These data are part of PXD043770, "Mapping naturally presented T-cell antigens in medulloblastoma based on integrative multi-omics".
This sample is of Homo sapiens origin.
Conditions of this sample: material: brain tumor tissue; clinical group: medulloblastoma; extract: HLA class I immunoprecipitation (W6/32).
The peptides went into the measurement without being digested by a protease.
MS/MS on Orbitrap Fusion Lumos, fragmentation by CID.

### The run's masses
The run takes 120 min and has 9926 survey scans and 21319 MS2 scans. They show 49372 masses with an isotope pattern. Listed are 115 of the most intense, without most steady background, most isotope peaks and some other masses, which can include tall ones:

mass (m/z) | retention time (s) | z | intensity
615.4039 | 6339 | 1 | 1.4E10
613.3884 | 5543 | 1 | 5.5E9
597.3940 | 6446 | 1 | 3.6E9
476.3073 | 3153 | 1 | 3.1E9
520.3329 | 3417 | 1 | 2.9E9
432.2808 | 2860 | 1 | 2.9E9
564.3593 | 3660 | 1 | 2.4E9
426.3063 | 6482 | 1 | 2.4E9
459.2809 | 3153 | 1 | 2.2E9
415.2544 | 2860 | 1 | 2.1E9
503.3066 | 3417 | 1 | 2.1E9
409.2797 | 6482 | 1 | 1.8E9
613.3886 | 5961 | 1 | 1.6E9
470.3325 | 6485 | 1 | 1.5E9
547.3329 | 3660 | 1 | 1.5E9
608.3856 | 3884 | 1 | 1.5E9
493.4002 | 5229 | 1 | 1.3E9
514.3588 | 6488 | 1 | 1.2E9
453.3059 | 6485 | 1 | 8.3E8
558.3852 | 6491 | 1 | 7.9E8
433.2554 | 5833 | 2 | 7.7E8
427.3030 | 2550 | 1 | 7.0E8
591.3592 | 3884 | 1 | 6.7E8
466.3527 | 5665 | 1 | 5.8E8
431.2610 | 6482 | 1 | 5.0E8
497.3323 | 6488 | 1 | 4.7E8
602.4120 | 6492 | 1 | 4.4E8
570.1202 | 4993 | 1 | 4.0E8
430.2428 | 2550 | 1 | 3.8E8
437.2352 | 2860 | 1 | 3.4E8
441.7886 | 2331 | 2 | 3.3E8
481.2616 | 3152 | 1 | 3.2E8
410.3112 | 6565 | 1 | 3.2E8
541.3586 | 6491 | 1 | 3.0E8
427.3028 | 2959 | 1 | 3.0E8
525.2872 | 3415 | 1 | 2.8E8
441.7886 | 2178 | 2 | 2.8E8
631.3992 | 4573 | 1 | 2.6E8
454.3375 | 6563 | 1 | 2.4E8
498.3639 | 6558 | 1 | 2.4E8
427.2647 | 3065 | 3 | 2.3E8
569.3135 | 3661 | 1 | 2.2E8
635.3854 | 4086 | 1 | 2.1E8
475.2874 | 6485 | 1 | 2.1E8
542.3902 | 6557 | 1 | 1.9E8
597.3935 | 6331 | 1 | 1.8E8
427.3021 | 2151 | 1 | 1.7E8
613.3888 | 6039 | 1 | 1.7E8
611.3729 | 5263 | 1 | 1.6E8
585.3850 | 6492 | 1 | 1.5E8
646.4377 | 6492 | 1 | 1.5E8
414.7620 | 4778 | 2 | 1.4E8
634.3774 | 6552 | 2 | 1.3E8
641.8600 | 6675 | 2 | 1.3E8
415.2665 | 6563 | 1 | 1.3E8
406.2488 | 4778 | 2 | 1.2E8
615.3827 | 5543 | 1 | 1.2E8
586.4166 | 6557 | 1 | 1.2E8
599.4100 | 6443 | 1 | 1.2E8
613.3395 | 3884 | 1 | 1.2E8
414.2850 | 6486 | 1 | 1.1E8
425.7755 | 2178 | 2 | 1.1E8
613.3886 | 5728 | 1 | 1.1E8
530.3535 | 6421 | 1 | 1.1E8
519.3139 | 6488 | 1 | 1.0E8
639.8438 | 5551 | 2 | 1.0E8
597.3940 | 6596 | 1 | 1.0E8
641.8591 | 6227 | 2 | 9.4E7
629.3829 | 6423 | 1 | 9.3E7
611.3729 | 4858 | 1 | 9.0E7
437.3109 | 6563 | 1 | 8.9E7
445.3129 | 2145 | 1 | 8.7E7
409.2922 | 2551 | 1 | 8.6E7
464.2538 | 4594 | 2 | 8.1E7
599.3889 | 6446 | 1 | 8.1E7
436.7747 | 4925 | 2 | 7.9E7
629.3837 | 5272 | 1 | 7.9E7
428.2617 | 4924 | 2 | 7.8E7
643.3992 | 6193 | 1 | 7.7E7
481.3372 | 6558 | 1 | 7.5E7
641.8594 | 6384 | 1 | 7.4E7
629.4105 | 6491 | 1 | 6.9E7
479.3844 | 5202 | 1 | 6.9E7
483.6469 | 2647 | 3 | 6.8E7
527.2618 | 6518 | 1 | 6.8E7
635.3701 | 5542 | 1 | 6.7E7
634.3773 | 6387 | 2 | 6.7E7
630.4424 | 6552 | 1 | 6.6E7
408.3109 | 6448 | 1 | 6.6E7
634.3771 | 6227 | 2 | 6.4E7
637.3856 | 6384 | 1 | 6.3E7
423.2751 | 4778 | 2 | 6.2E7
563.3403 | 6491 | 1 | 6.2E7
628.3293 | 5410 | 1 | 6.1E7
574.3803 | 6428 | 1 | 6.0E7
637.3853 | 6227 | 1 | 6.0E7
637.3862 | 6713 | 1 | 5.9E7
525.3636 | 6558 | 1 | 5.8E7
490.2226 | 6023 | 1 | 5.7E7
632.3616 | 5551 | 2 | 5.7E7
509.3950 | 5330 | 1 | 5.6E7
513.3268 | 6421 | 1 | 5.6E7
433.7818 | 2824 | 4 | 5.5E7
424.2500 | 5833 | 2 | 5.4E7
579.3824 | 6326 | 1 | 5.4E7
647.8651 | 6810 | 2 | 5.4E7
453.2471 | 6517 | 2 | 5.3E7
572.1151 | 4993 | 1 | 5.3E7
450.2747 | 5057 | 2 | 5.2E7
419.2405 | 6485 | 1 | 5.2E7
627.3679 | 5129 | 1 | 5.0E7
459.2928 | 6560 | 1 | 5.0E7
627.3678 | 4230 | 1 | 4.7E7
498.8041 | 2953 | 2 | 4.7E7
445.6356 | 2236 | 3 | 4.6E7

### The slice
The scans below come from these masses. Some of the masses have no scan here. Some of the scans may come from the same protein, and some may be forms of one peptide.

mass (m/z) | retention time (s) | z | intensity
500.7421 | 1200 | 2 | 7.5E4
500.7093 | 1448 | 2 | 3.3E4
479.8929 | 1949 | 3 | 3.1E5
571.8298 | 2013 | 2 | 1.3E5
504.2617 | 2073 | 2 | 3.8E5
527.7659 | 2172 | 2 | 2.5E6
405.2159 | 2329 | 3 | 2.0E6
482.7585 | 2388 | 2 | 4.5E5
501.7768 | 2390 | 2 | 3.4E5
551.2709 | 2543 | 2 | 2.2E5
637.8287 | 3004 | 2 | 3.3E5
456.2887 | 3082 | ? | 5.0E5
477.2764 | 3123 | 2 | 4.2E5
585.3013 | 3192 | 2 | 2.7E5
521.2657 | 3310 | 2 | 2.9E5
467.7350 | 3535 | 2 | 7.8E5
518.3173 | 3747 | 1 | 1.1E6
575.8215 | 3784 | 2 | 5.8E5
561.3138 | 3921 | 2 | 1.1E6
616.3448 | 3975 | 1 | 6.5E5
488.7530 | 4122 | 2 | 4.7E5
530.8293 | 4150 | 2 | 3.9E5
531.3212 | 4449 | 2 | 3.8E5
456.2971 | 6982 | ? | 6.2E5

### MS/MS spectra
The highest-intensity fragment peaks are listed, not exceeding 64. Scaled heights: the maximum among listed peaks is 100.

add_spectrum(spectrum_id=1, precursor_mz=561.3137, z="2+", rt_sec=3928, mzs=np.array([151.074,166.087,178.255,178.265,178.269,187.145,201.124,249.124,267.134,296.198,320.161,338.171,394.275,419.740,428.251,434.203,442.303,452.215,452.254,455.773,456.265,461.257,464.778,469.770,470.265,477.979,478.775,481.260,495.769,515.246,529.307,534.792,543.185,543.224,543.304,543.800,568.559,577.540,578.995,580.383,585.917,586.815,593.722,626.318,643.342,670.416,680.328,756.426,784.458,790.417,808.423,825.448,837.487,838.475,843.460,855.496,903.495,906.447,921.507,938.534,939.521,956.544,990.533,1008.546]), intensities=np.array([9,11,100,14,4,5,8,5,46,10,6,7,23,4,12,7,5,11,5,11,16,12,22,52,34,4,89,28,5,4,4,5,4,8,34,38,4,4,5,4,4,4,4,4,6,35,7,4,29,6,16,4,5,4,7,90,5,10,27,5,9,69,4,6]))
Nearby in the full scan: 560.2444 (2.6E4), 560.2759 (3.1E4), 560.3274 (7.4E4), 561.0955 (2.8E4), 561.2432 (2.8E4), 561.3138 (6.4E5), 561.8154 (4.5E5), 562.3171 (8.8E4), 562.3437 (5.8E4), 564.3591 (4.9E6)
Sequence: ISIKDLNATF
Probability: 99%
From: Arf-GAP with dual PH domain-containing protein 2 (ADAP2, Q9NPF8)
Peak labels: 166.087 is y1 +F | 267.134 is y2 +T | 338.171 is y3 +A | 452.215 is y4 +N | 680.328 is y6 +DL | 808.423 is y7 +K | 921.507 is y8 +I | 461.257 is y8 2+ | 1008.546 is y9 +S | 201.124 is b2 +IS | 442.303 is b4 +IK | 670.416 is b6 +DL | 784.458 is b7 +N | 855.496 is b8 +A | 428.251 is b8 2+ | 956.544 is b9 +T | 478.775 is b9 2+ | 249.124 is y2-H2O | 320.161 is y3-H2O | 434.203 is y4-H2O | 790.417 is y7-H2O | 903.495 is y8-H2O | 452.254 is y8-H2O 2+ | 990.533 is y9-H2O | 495.769 is y9-H2O 2+ | 296.198 is b3-H2O | 837.487 is b8-H2O | 838.475 is b8-NH3 | 419.740 is b8-NH3 2+ | 938.534 is b9-H2O | 939.521 is b9-NH3 | 469.770 is b9-H2O 2+ | 470.265 is b9-NH3 2+

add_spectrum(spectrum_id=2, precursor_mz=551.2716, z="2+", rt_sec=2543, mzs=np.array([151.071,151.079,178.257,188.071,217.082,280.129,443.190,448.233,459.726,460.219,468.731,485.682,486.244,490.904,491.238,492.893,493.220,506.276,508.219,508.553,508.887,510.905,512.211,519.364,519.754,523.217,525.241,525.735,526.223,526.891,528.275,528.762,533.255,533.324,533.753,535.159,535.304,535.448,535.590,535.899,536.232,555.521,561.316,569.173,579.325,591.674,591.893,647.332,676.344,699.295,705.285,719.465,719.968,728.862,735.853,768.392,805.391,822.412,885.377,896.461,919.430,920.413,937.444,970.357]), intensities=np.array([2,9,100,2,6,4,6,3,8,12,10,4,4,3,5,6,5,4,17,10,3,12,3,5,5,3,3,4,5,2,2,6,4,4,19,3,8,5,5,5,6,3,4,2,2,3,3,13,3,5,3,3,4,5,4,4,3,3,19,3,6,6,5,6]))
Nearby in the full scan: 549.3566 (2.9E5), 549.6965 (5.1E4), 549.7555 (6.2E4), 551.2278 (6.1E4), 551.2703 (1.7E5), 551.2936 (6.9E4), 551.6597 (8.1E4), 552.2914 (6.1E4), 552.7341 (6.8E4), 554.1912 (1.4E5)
Sequence: QTVHINENF
Probability: 90%
From: SNW domain-containing protein 1 (SNW1, Q13573)
Peak labels: 280.129 is y2 +NF | 523.217 is y4 +NE | 579.325 is b5 | 822.412 is b7 +NE | 468.731 is b8 2+ +N | 448.233 is b4-H2O | 561.316 is b5-H2O | 676.344 is b6-NH3 | 805.391 is b7-NH3 | 919.430 is b8-NH3 | 459.726 is b8-H2O 2+ | 460.219 is b8-NH3 2+

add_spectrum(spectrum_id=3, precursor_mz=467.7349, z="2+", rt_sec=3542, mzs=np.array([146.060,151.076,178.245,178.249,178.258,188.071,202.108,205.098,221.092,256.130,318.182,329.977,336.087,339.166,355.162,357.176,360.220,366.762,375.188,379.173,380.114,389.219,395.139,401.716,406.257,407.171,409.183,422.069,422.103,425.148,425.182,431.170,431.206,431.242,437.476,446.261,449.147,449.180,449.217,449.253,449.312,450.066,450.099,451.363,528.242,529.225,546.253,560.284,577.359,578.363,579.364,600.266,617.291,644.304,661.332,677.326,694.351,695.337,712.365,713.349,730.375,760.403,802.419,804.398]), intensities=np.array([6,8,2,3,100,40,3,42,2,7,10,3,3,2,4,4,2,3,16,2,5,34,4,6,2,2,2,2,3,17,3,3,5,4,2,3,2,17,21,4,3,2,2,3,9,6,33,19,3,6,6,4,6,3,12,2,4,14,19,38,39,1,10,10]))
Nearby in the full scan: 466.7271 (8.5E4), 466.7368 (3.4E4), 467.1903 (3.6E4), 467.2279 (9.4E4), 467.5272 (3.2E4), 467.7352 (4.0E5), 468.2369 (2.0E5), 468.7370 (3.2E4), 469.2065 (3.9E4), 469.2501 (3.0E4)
Sequence: SSVTGNALW
Probability: 99%
From: Telomeric repeat-binding factor 2-interacting protein 1 (TERF2IP, Q9NYB0)
Peak labels: 205.098 is y1 +W | 318.182 is y2 +L | 389.219 is y3 +A | 560.284 is y5 +GN | 661.332 is y6 +T | 760.403 is y7 +V | 375.188 is b4 | 546.253 is b6 +GN | 617.291 is b7 +A | 730.375 is b8 +L | 644.304 is y6-NH3 | 256.130 is b3-H2O | 357.176 is b4-H2O | 528.242 is b6-H2O | 529.225 is b6-NH3 | 600.266 is b7-NH3 | 712.365 is b8-H2O | 713.349 is b8-NH3

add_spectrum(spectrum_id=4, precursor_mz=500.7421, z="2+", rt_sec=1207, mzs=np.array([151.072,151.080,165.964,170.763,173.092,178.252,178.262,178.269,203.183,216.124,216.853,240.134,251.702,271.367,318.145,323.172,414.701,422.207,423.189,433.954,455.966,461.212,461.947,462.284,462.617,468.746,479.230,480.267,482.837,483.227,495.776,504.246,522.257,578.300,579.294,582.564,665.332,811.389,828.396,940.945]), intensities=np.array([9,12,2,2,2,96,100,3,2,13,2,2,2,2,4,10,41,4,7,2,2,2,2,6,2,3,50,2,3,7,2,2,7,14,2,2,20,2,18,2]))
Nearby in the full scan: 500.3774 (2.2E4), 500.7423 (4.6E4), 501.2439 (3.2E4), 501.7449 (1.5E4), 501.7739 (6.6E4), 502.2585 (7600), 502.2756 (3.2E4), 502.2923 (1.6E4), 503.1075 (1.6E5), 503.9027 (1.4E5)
Sequence: ATYSVGM[+15.9949]QK
Probability: 99%
From: Putative rhophilin-2-like protein RHPN2P1 (RHPN2P1, A8MT19) (or a close relative)
Peak labels: 422.207 is y3 +M[+15.9949]QK | 479.230 is y4 +G | 578.300 is y5 +V | 665.332 is y6 +S | 828.396 is y7 +Y | 414.701 is y7 2+ | 173.092 is b2 +AT | 423.189 is b4 +YS | 522.257 is b5 +V | 318.145 is b3-H2O | 504.246 is b5-H2O | 468.746 is p-CH4SO 2+

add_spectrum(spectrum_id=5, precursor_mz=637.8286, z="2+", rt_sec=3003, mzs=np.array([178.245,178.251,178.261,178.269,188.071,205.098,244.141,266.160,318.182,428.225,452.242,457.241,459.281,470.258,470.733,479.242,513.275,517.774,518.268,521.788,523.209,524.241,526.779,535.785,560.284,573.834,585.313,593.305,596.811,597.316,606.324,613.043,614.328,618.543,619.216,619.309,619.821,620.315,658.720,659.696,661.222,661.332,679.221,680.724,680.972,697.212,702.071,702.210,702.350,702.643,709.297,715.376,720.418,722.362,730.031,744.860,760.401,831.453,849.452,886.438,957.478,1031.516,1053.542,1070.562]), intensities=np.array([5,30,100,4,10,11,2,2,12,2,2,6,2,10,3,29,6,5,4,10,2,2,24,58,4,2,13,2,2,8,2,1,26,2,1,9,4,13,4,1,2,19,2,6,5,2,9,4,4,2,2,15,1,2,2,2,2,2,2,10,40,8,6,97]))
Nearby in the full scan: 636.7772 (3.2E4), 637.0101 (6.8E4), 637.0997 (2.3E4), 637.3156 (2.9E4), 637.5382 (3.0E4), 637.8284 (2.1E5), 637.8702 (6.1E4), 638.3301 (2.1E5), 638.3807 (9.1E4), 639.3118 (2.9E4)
Relative to scan 3, the neutral mass is about 340.19 Da heavier. The peaks in common include scan 3's y1, y2, y5, y6 and y7. Shifted by that mass: that scan's b4 to 715.376 (b7 here), b6 to 886.438 (b9 here), b7 to 957.478 (b10 here), b8 to 1070.562 (b11 here).
Sequence: RSPSSVTGNALW
Probability: 99%
From: Telomeric repeat-binding factor 2-interacting protein 1 (TERF2IP, Q9NYB0)
Peak labels: 205.098 is y1 +W | 318.182 is y2 +L | 560.284 is y5 +GNA | 661.332 is y6 +T | 760.401 is y7 +V | 1031.516 is y10 +PSS | 244.141 is b2 +RS | 428.225 is b4 +PS | 614.328 is b6 +SV | 715.376 is b7 +T | 886.438 is b9 +GN | 957.478 is b10 +A | 479.242 is b10 2+ | 1070.562 is b11 +L | 535.785 is b11 2+ | 470.733 is b10-NH3 2+ | 1053.542 is b11-NH3 | 526.779 is b11-H2O 2+

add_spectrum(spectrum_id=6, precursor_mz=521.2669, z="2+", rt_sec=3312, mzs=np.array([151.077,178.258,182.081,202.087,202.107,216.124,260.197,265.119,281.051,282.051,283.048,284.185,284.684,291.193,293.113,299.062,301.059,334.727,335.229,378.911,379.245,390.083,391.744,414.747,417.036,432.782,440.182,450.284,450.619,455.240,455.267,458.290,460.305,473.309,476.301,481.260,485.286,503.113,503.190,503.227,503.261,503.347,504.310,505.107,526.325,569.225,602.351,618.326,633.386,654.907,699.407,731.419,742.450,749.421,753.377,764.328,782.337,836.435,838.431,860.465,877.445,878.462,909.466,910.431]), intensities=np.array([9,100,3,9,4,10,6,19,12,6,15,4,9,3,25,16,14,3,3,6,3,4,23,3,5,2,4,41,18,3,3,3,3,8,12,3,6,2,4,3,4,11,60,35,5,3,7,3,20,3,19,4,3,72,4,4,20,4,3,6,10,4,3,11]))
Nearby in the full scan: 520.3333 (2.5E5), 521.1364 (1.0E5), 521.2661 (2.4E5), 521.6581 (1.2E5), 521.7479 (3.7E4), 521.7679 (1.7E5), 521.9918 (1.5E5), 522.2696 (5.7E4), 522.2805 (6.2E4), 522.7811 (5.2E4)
Sequence: YEFEGGVKL
Probability: 99%
From: Tetratricopeptide repeat protein 39B (TTC39B, Q5VTQ0)
Peak labels: 260.197 is y2 +KL | 473.309 is y5 +GGV | 602.351 is y6 +E | 749.421 is y7 +F | 878.462 is y8 +E | 293.113 is b2 +YE | 440.182 is b3 +F | 569.225 is b4 +E | 782.337 is b7 +GGV | 910.431 is b8 +K | 764.328 is b7-H2O | 265.119 is a2

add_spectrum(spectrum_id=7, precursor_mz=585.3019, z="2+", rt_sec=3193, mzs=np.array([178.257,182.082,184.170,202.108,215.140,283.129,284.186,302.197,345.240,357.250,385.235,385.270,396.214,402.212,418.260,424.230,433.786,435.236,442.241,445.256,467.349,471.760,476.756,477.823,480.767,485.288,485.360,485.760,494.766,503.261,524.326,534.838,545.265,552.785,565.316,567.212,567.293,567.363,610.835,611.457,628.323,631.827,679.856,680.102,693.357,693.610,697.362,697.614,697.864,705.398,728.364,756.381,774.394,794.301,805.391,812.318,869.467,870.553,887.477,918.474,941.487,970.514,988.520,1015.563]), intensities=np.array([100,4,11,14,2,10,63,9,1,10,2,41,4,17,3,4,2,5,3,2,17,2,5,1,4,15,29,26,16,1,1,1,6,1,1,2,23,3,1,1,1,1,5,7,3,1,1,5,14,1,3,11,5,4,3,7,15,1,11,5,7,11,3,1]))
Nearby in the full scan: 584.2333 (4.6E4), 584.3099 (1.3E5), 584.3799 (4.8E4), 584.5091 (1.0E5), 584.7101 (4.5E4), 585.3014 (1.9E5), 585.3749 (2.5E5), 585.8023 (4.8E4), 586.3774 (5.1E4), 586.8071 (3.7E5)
Sequence: EVGRFGQLTY
Probability: 99%
From: Elongation factor G, mitochondrial (GFM1, Q96RP9)
Peak labels: 182.082 is y1 +Y | 283.129 is y2 +T | 396.214 is y3 +L | 728.364 is y6 +FGQ | 941.487 is y8 +GR | 442.241 is b4 | 774.394 is b7 +FGQ | 887.477 is b8 +L | 988.520 is b9 +T | 494.766 is b9 2+ | 424.230 is b4-H2O | 628.323 is b6-H2O | 756.381 is b7-H2O | 869.467 is b8-H2O | 435.236 is b8-H2O 2+ | 970.514 is b9-H2O | 485.760 is b9-H2O 2+

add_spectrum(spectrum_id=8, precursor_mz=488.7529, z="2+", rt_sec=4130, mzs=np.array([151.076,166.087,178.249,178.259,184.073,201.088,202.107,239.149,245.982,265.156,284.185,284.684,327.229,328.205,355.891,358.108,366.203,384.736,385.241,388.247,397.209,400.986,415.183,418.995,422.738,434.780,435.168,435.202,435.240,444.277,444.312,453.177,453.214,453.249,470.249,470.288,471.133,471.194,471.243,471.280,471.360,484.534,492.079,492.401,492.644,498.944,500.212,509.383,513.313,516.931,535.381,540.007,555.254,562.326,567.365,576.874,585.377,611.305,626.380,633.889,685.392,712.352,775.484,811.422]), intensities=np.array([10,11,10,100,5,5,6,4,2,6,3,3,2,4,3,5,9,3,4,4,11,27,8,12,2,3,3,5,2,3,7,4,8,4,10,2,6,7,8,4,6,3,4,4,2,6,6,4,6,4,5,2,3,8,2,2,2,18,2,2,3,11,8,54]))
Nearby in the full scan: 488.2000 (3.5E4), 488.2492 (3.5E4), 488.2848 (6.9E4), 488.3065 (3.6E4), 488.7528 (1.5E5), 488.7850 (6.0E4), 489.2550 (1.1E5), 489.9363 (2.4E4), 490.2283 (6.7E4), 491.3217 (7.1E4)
Sequence: AEVDPVTVF
Probability: 99%
From: Heat shock protein beta-8 (HSPB8, Q9UJY1)
Peak labels: 166.087 is y1 +F | 265.156 is y2 +V | 366.203 is y3 +T | 562.326 is y5 +PV | 201.088 is b2 +AE | 415.183 is b4 +VD | 611.305 is b6 +PV | 712.352 is b7 +T | 811.422 is b8 +V

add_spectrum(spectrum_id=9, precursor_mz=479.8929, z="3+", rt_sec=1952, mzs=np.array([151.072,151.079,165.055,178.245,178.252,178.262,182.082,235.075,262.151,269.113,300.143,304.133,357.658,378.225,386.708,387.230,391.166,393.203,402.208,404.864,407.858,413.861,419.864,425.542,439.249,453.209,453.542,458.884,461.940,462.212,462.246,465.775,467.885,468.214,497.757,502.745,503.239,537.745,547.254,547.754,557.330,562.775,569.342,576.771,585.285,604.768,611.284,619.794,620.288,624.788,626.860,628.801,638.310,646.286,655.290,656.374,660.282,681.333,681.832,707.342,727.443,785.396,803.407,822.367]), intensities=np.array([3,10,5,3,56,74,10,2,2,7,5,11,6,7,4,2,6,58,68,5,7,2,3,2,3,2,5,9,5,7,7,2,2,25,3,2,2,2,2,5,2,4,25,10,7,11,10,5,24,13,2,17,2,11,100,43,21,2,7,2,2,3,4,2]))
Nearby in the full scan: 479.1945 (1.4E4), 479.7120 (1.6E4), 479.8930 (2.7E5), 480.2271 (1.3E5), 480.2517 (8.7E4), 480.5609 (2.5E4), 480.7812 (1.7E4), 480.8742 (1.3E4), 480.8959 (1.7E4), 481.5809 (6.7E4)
Sequence: KTDRDDKYFSY
Probability: 99%
From: Histone-lysine N-methyltransferase SETD2 (SETD2, Q9BYW2)
Peak labels: 182.082 is y1 +Y | 269.113 is y2 +S | 707.342 is y5 +KYF | 822.367 is y6 +D | 547.254 is y8 2+ +RD | 604.768 is y9 2+ +D | 655.290 is y10 2+ +T | 585.285 is b9 2+ | 628.801 is b10 2+ +S | 646.286 is y10-H2O 2+ | 300.143 is b5-NH3 2+ | 357.658 is b6-NH3 2+ | 502.745 is b8-H2O 2+ | 503.239 is b8-NH3 2+ | 576.771 is b9-NH3 2+ | 619.794 is b10-H2O 2+ | 620.288 is b10-NH3 2+
Looks chimeric with: GVM[+15.9949]SPPLSR (2+), giving 262.151 is y2 | 304.133 is b3 | 391.166 is b4 | 569.342 is y5 | 656.374 is y6 | 803.407 is y7

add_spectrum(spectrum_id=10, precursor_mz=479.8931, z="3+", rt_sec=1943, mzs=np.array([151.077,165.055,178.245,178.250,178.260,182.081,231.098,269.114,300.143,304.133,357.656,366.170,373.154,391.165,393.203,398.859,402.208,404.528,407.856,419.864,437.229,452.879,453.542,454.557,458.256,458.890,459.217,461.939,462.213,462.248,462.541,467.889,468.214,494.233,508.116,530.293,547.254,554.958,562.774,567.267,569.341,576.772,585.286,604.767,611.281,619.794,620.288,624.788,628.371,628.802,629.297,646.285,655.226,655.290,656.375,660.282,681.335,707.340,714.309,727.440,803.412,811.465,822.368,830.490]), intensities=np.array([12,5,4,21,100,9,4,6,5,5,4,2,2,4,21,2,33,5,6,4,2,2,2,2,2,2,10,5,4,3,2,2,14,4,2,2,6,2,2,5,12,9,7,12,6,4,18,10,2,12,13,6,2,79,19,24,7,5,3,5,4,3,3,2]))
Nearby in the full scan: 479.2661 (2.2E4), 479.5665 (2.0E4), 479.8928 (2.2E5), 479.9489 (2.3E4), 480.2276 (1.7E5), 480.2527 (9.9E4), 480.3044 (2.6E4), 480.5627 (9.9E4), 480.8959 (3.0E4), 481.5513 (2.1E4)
Same precursor as scan 9 and at about the same time. Recurring here: that scan's b10 2+, y1, y2, y5, y6, y8 2+, y9 2+ and y10 2+.
Sequence: KTDRDDKYFSY
Probability: 99%
From: Histone-lysine N-methyltransferase SETD2 (SETD2, Q9BYW2)
Peak labels: 182.081 is y1 +Y | 269.114 is y2 +S | 707.340 is y5 +KYF | 822.368 is y6 +D | 547.254 is y8 2+ +RD | 604.767 is y9 2+ +D | 655.290 is y10 2+ +T | 366.170 is b6 2+ | 585.286 is b9 2+ +KYF | 628.802 is b10 2+ +S | 646.285 is y10-H2O 2+ | 300.143 is b5-NH3 2+ | 714.309 is b6-NH3 | 357.656 is b6-NH3 2+ | 576.772 is b9-NH3 2+ | 619.794 is b10-H2O 2+ | 620.288 is b10-NH3 2+
Looks chimeric with: GVM[+15.9949]SPPLSR (2+), giving 304.133 is b3 | 391.165 is b4 | 569.341 is y5 | 656.375 is y6 | 803.412 is y7

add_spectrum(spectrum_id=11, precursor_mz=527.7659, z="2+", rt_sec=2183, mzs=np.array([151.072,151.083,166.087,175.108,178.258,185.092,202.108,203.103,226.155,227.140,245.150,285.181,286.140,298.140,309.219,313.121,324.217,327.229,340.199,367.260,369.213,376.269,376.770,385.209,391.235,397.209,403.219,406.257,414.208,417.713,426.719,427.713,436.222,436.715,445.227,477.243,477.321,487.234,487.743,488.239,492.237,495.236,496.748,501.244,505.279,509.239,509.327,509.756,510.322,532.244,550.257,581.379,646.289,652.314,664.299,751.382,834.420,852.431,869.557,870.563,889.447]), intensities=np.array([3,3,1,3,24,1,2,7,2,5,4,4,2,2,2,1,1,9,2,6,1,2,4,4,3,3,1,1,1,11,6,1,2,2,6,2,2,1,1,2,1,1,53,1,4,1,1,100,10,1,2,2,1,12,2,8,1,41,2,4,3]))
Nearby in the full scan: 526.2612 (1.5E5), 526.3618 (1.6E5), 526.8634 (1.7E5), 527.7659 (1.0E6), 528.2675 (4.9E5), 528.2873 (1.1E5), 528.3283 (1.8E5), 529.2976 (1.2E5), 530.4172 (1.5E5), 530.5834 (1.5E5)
Sequence: TTTVM[+15.9949]NPKF
Probability: 99%
From: Integrin beta-2 (ITGB2, P05107)
Peak labels: 166.087 is y1 +F | 391.235 is y3 +PK | 505.279 is y4 +N | 652.314 is y5 +M[+15.9949] | 751.382 is y6 +V | 852.431 is y7 +T | 426.719 is y7 2+ | 477.243 is y8 2+ +T | 203.103 is b2 +TT | 403.219 is b4 +TV | 550.257 is b5 +M[+15.9949] | 664.299 is b6 +N | 889.447 is b8 +PK | 445.227 is b8 2+ | 834.420 is y7-H2O | 417.713 is y7-H2O 2+ | 185.092 is b2-H2O | 286.140 is b3-H2O | 385.209 is b4-H2O | 532.244 is b5-H2O | 646.289 is b6-H2O | 436.222 is b8-H2O 2+ | 436.715 is b8-NH3 2+ | 175.108 is a2 | 340.199 is internal-NPK | 487.234 is internal-M[+15.9949]NPK

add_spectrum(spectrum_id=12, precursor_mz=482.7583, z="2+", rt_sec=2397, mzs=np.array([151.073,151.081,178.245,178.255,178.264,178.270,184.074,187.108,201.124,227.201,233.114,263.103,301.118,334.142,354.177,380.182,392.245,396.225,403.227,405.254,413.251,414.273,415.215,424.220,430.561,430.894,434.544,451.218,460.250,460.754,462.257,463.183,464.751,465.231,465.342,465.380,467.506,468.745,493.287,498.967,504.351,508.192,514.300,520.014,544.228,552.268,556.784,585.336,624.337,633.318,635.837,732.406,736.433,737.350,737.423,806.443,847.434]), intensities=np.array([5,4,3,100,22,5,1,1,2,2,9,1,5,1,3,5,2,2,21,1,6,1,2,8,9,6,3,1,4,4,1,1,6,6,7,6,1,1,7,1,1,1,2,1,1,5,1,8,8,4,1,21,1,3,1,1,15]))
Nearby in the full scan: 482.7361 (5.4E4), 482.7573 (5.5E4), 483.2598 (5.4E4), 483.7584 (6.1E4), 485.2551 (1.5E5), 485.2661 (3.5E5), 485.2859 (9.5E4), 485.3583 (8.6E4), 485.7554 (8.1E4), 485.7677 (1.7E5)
Sequence: KVGQTAFDV
Probability: 99%
From: Protein phosphatase 1 regulatory subunit 12A (PPP1R12A, O14974)
Peak labels: 233.114 is y2 +DV | 380.182 is y3 +F | 451.218 is y4 +A | 552.268 is y5 +T | 737.350 is y7 +GQ | 413.251 is b4 | 514.300 is b5 +T | 585.336 is b6 +A | 732.406 is b7 +F | 847.434 is b8 +D | 424.220 is b8 2+ | 396.225 is b4-NH3 | 415.215 is b8-H2O 2+ | 334.142 is internal-AFD

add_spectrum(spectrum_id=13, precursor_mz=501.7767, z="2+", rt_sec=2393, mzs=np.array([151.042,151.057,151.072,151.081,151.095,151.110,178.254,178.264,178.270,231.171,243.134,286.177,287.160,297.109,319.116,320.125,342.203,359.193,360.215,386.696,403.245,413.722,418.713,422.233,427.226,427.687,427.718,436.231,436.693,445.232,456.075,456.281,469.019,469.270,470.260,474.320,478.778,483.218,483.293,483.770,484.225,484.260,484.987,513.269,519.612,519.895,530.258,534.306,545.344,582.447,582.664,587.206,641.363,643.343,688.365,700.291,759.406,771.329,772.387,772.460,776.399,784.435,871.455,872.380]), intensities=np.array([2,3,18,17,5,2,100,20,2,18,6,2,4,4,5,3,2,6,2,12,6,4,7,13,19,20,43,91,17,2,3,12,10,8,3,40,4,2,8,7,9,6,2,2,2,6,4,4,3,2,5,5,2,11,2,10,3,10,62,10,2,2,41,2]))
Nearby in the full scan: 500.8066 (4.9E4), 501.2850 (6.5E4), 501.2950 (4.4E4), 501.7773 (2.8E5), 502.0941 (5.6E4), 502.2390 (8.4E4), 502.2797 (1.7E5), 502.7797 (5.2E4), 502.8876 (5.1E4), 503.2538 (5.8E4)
Sequence: TEKGNLEVL
Probability: 99%
From: Spectrin beta chain, non-erythrocytic 1 (SPTBN1, Q01082) (or a close relative)
Peak labels: 231.171 is y2 +VL | 360.215 is y3 +E | 772.460 is y7 | 359.193 is b3 +TEK | 530.258 is b5 +GN | 643.343 is b6 +L | 772.387 is b7 +E | 386.696 is b7 2+ | 871.455 is b8 +V | 436.231 is b8 2+ | 342.203 is y3-H2O | 427.226 is b8-H2O 2+ | 427.718 is b8-NH3 2+ | 243.134 is internal-LE

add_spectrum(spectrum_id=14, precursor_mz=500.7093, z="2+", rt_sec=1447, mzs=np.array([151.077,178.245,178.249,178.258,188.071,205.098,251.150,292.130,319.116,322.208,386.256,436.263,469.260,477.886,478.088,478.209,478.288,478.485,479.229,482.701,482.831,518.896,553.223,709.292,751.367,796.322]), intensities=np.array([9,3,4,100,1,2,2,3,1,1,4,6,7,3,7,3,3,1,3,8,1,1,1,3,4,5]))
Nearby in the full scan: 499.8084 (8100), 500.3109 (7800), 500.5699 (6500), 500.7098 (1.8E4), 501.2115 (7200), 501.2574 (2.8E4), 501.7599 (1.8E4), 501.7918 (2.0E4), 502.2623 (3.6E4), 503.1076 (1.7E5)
Sequence: HSNPEGSSW
Probability: 90%
From: Tectonin beta-propeller repeat-containing protein 1 (TECPR1, Q7Z6L1)
Peak labels: 205.098 is y1 +W | 292.130 is y2 +S | 709.292 is b7 | 796.322 is b8 +S

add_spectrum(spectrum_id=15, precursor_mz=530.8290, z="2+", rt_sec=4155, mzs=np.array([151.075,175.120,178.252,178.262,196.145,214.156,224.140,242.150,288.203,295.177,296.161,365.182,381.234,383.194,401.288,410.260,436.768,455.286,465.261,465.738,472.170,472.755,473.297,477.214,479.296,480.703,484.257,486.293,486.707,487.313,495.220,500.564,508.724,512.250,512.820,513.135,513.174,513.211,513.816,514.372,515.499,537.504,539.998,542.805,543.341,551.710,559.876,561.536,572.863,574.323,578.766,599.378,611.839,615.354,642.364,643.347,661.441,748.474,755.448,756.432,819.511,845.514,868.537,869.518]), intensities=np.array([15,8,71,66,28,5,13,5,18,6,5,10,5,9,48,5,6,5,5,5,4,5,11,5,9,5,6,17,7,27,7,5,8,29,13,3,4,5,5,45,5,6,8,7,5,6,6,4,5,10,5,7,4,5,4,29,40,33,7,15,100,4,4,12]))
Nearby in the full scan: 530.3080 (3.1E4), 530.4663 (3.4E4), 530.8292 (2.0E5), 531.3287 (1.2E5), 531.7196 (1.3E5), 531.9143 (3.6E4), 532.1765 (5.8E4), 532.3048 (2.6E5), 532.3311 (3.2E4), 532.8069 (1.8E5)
Sequence: QIASFILLR
Probability: 99%
From: GTPase IMAP family member 4 (GIMAP4, Q9NUV9)
Peak labels: 175.120 is y1 +R | 288.203 is y2 +L | 401.288 is y3 +L | 514.372 is y4 +I | 661.441 is y5 +F | 748.474 is y6 +S | 819.511 is y7 +A | 410.260 is y7 2+ | 242.150 is b2 +QI | 224.140 is b2-H2O | 295.177 is b3-H2O | 296.161 is b3-NH3 | 383.194 is b4-NH3 | 642.364 is b6-H2O | 643.347 is b6-NH3 | 755.448 is b7-H2O | 756.432 is b7-NH3 | 868.537 is b8-H2O | 869.518 is b8-NH3 | 214.156 is a2

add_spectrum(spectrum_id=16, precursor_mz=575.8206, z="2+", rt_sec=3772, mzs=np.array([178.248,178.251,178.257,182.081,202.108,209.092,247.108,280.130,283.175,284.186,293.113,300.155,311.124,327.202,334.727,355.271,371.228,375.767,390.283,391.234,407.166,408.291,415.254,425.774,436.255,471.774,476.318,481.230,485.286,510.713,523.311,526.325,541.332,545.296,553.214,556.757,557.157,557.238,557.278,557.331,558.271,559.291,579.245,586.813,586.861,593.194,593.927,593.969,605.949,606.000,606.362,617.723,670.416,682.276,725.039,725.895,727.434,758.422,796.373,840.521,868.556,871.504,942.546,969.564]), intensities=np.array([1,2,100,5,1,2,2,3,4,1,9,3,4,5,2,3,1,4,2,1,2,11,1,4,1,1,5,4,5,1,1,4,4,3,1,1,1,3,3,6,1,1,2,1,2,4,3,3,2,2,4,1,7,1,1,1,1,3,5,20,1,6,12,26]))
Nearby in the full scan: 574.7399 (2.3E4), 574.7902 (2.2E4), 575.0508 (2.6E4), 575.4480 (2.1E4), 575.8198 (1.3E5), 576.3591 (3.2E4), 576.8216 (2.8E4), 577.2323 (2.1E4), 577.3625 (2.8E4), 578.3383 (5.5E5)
Sequence: KILSDIGLEY
Probability: 99%
From: Activity-dependent neuroprotector homeobox protein (ADNP, Q9H2P0)
Peak labels: 182.081 is y1 +Y | 311.124 is y2 +E | 481.230 is y4 +GL | 796.373 is y7 +SDI | 355.271 is b3 +KIL | 557.331 is b5 +SD | 670.416 is b6 +I | 727.434 is b7 +G | 840.521 is b8 +L | 969.564 is b9 +E | 485.286 is b9 2+ | 293.113 is y2-H2O | 327.202 is b6-NH3 2+ | 300.155 is internal-GLE

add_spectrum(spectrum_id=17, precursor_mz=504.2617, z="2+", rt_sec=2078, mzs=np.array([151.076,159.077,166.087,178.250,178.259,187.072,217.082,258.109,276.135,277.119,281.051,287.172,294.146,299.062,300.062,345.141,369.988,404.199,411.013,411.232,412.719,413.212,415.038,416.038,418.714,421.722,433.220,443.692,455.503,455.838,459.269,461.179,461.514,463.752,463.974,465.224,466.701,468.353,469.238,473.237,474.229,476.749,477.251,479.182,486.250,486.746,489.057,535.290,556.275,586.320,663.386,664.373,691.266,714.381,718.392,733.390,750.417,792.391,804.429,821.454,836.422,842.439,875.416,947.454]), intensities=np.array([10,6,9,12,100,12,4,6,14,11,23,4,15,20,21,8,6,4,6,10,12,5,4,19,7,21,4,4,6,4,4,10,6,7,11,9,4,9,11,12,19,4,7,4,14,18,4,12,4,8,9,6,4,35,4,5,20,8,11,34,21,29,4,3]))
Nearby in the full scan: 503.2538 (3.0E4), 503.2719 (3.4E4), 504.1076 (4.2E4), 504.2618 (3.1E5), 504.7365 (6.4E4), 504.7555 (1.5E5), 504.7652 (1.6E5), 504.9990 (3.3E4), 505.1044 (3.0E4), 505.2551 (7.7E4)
Sequence: GEASKLQQF
Probability: 99%
From: Spectrin beta chain, non-erythrocytic 1 (SPTBN1, Q01082)
Peak labels: 166.087 is y1 +F | 294.146 is y2 +Q | 535.290 is y4 +LQ | 663.386 is y5 +K | 750.417 is y6 +S | 821.454 is y7 +A | 411.232 is y7 2+ | 187.072 is b2 +GE | 258.109 is b3 +A | 345.141 is b4 +S | 473.237 is b5 +K | 586.320 is b6 +L | 714.381 is b7 +Q | 842.439 is b8 +Q | 421.722 is b8 2+ | 276.135 is y2-H2O | 277.119 is y2-NH3 | 733.390 is y6-NH3 | 804.429 is y7-NH3 | 412.719 is b8-H2O 2+ | 413.212 is b8-NH3 2+ | 159.077 is a2 | 287.172 is internal-ASK

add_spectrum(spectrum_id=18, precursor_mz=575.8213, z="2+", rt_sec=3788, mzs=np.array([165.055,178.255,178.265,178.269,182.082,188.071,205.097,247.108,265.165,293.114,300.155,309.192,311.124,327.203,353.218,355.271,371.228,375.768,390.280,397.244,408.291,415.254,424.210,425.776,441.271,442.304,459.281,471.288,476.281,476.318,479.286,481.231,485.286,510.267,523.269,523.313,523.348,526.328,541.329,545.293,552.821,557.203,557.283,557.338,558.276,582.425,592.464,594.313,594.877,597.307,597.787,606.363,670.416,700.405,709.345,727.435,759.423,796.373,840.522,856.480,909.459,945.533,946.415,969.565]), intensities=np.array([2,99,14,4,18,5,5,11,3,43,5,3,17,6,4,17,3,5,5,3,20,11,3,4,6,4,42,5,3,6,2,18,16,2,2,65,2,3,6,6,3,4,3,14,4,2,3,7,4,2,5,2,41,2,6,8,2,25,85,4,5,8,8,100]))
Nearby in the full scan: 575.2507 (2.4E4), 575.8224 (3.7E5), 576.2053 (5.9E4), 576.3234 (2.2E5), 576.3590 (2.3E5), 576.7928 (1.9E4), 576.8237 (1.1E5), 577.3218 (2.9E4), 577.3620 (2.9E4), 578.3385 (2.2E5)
Same precursor as scan 16 and at about the same time. Recurring here: scan 16's b7, b8, b9, b9 2+, y1, y2, y4 and y7.
Sequence: KILSDIGLEY
Probability: 99%
From: Activity-dependent neuroprotector homeobox protein (ADNP, Q9H2P0)
Peak labels: 182.082 is y1 +Y | 311.124 is y2 +E | 424.210 is y3 +L | 481.231 is y4 +G | 594.313 is y5 +I | 709.345 is y6 +D | 796.373 is y7 +S | 909.459 is y8 +L | 355.271 is b3 +KIL | 442.304 is b4 +S | 670.416 is b6 +DI | 727.435 is b7 +G | 840.522 is b8 +L | 969.565 is b9 +E | 485.286 is b9 2+ | 293.114 is y2-H2O | 476.281 is b9-H2O 2+ | 300.155 is internal-GLE

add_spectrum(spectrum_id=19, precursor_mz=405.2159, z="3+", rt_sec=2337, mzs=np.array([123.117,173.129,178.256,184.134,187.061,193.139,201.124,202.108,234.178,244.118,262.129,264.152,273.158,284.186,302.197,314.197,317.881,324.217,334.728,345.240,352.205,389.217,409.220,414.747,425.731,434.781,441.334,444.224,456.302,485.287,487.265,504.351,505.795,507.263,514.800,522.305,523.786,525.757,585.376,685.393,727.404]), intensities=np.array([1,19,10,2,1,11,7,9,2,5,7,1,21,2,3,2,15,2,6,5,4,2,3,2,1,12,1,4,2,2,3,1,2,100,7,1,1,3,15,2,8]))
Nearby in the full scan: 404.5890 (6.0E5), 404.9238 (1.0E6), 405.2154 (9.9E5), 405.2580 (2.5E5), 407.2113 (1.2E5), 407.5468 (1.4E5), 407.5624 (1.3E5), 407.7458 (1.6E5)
Sequence: SLYRGDIARY
Probability: 90%
From: Nuclear exosome regulator NRDE2 (NRDE2, Q9H7Z3)
Peak labels: 409.220 is y3 +ARY | 522.305 is y4 +I | 425.731 is y7 2+ +RGD | 507.263 is y8 2+ +Y | 201.124 is b2 +SL | 173.129 is a2

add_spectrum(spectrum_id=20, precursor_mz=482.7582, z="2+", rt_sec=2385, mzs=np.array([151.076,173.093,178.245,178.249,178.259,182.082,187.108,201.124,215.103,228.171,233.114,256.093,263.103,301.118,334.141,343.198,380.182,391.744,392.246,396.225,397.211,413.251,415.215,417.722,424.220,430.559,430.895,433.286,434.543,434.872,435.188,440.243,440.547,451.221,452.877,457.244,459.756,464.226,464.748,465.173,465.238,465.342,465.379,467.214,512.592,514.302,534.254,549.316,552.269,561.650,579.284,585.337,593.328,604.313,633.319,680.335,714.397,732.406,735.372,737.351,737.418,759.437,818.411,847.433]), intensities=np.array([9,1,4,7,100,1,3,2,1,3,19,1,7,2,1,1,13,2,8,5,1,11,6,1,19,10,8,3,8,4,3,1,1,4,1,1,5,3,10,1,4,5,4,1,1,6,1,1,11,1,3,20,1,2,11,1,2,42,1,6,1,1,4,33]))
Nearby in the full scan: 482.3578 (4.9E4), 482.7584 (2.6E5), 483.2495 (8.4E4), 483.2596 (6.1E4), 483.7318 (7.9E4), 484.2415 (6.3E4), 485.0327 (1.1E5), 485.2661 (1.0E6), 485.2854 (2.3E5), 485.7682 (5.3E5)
Same precursor as scan 12 and at about the same time. Recurring here: that scan's b7, b8, b8 2+, y2, y3, y4, y5 and y7.
Sequence: KVGQTAFDV
Probability: 99%
From: Protein phosphatase 1 regulatory subunit 12A (PPP1R12A, O14974)
Peak labels: 233.114 is y2 +DV | 380.182 is y3 +F | 451.221 is y4 +A | 552.269 is y5 +T | 680.335 is y6 +Q | 737.351 is y7 +G | 228.171 is b2 +KV | 413.251 is b4 +GQ | 514.302 is b5 +T | 585.337 is b6 +A | 732.406 is b7 +F | 847.433 is b8 +D | 424.220 is b8 2+ | 215.103 is y2-H2O | 534.254 is y5-H2O | 818.411 is y8-H2O | 396.225 is b4-NH3 | 714.397 is b7-H2O | 415.215 is b8-H2O 2+ | 173.093 is internal-TA | 263.103 is internal-FD | 334.141 is internal-AFD | 435.188 is internal-TAFD

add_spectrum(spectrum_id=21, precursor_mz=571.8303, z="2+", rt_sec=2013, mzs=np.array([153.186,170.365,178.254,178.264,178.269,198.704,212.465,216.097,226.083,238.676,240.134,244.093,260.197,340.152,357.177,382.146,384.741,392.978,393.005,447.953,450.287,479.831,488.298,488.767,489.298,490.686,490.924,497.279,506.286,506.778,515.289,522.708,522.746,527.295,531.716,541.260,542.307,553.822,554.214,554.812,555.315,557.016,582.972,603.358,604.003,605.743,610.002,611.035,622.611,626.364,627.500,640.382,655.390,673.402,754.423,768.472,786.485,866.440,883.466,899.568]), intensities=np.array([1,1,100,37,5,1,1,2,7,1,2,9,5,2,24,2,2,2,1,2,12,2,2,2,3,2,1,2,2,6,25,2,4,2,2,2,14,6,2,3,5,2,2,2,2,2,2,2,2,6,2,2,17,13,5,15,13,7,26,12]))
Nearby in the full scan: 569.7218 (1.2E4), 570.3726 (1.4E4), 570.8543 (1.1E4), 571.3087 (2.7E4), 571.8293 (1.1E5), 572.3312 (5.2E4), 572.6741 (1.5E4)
Sequence: NELIRQEKL
Probability: 99%
From: Spectrin beta chain, non-erythrocytic 1 (SPTBN1, Q01082) (or a close relative)
Peak labels: 260.197 is y2 +KL | 673.402 is y5 +RQE | 786.485 is y6 +I | 899.568 is y7 +L | 450.287 is y7 2+ | 244.093 is b2 +NE | 357.177 is b3 +L | 626.364 is b5 +IR | 754.423 is b6 +Q | 883.466 is b7 +E | 506.286 is b8 2+ +K | 655.390 is y5-H2O | 768.472 is y6-H2O | 384.741 is y6-H2O 2+ | 226.083 is b2-H2O | 340.152 is b3-NH3 | 866.440 is b7-NH3 | 497.279 is b8-H2O 2+ | 216.097 is a2 | 527.295 is internal-IRQE | 542.307 is internal-RQEK

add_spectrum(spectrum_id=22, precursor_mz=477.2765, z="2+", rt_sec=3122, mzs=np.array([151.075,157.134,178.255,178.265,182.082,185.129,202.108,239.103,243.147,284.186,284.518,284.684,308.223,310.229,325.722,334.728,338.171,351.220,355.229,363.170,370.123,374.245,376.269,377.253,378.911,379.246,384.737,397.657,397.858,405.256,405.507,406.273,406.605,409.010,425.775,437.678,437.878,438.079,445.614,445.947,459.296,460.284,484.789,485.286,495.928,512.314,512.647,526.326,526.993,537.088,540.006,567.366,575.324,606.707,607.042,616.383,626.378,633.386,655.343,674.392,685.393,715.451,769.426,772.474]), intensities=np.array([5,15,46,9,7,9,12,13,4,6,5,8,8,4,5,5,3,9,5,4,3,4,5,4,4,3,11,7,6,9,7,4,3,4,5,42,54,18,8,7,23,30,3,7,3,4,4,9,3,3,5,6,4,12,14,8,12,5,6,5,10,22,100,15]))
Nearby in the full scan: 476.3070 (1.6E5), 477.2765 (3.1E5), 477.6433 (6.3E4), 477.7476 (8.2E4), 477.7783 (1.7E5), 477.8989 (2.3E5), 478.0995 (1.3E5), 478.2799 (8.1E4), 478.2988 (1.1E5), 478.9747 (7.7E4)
Sequence: AIGKVFVGY
Probability: 99%
From: Synaptotagmin-1 (SYT1, P21579)
Peak labels: 182.082 is y1 +Y | 239.103 is y2 +G | 338.171 is y3 +V | 769.426 is y7 | 185.129 is b2 +AI | 616.383 is b6 | 715.451 is b7 +V | 772.474 is b8 +G | 157.134 is a2

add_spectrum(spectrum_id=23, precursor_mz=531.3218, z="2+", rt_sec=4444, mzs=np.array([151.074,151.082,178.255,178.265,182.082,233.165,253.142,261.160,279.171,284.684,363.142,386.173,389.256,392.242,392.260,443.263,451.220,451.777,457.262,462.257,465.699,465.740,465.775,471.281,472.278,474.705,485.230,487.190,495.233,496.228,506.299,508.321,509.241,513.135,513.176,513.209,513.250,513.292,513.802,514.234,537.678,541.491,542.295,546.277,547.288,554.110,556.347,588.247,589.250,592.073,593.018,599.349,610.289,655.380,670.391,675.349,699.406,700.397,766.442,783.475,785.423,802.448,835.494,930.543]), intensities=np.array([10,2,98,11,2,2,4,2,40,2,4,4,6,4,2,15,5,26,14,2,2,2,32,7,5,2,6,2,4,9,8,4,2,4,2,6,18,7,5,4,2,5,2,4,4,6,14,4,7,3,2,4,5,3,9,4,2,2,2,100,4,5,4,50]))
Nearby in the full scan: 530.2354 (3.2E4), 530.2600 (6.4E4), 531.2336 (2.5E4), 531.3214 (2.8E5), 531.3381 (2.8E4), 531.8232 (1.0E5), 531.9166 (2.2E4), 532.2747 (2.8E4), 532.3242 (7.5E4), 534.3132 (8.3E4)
Sequence: KSLNLNIFL
Probability: 85%
Could also be: ADKKLNLFI (10%)
From: Inverted formin-2 (INF2, Q27J81)
Peak labels under the best match: 279.171 is y2 +FL | 506.299 is y4 +NI | 443.263 is b4 | 556.347 is b5 +L | 670.391 is b6 +N | 783.475 is b7 +I | 392.242 is b7 2+ | 930.543 is b8 +F | 465.775 is b8 2+ | 261.160 is y2-H2O | 766.442 is b7-NH3 | 457.262 is b8-NH3 2+

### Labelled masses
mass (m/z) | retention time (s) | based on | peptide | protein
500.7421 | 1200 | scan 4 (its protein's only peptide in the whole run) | ATYSVGM[+15.9949]QK | RHPN2P1 (or a close relative) (rests on one peptide)
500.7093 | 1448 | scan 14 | HSNPEGSSW | TECPR1
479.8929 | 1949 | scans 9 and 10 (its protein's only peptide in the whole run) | KTDRDDKYFSY | SETD2 (rests on one peptide)
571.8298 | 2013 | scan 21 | NELIRQEKL | SPTBN1 (or a close relative)
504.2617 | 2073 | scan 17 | GEASKLQQF | SPTBN1
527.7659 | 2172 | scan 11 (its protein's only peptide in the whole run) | TTTVM[+15.9949]NPKF | ITGB2 (rests on one peptide)
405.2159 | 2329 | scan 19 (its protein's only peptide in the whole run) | SLYRGDIARY | NRDE2 (rests on one peptide)
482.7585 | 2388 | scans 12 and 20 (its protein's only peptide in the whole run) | KVGQTAFDV | PPP1R12A (rests on one peptide)
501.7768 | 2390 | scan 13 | TEKGNLEVL | SPTBN1 (or a close relative)
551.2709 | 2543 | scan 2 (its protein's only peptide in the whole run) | QTVHINENF | SNW1 (rests on one peptide)
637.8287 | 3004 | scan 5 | RSPSSVTGNALW | TERF2IP
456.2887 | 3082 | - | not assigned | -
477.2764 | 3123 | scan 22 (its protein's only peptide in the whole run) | AIGKVFVGY | SYT1 (rests on one peptide)
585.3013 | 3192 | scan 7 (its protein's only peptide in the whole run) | EVGRFGQLTY | GFM1 (rests on one peptide)
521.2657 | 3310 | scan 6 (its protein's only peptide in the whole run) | YEFEGGVKL | TTC39B (rests on one peptide)
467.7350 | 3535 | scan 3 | SSVTGNALW | TERF2IP
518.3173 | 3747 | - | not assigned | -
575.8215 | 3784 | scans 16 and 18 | KILSDIGLEY | ADNP
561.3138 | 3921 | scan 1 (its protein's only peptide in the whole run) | ISIKDLNATF | ADAP2 (rests on one peptide)
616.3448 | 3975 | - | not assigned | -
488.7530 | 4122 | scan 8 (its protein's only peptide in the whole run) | AEVDPVTVF | HSPB8 (rests on one peptide)
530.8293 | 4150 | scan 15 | QIASFILLR | GIMAP4
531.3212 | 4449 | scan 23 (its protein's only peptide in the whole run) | KSLNLNIFL | INF2 (rests on one peptide)
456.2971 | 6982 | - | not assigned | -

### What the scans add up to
- Scans 3 and 5: 2 peptides of Telomeric repeat-binding factor 2-interacting protein 1 (TERF2IP, Q9NYB0). These scans cover residues 153-164 of its 399 residues.
- Scans 13, 17 and 21: 3 peptides of Spectrin beta chain, non-erythrocytic 1 (SPTBN1, Q01082). These scans cover residues 357-365, 412-420 and 1059-1067 of its 2364 residues. 2 of the peptides could also come from a close relative.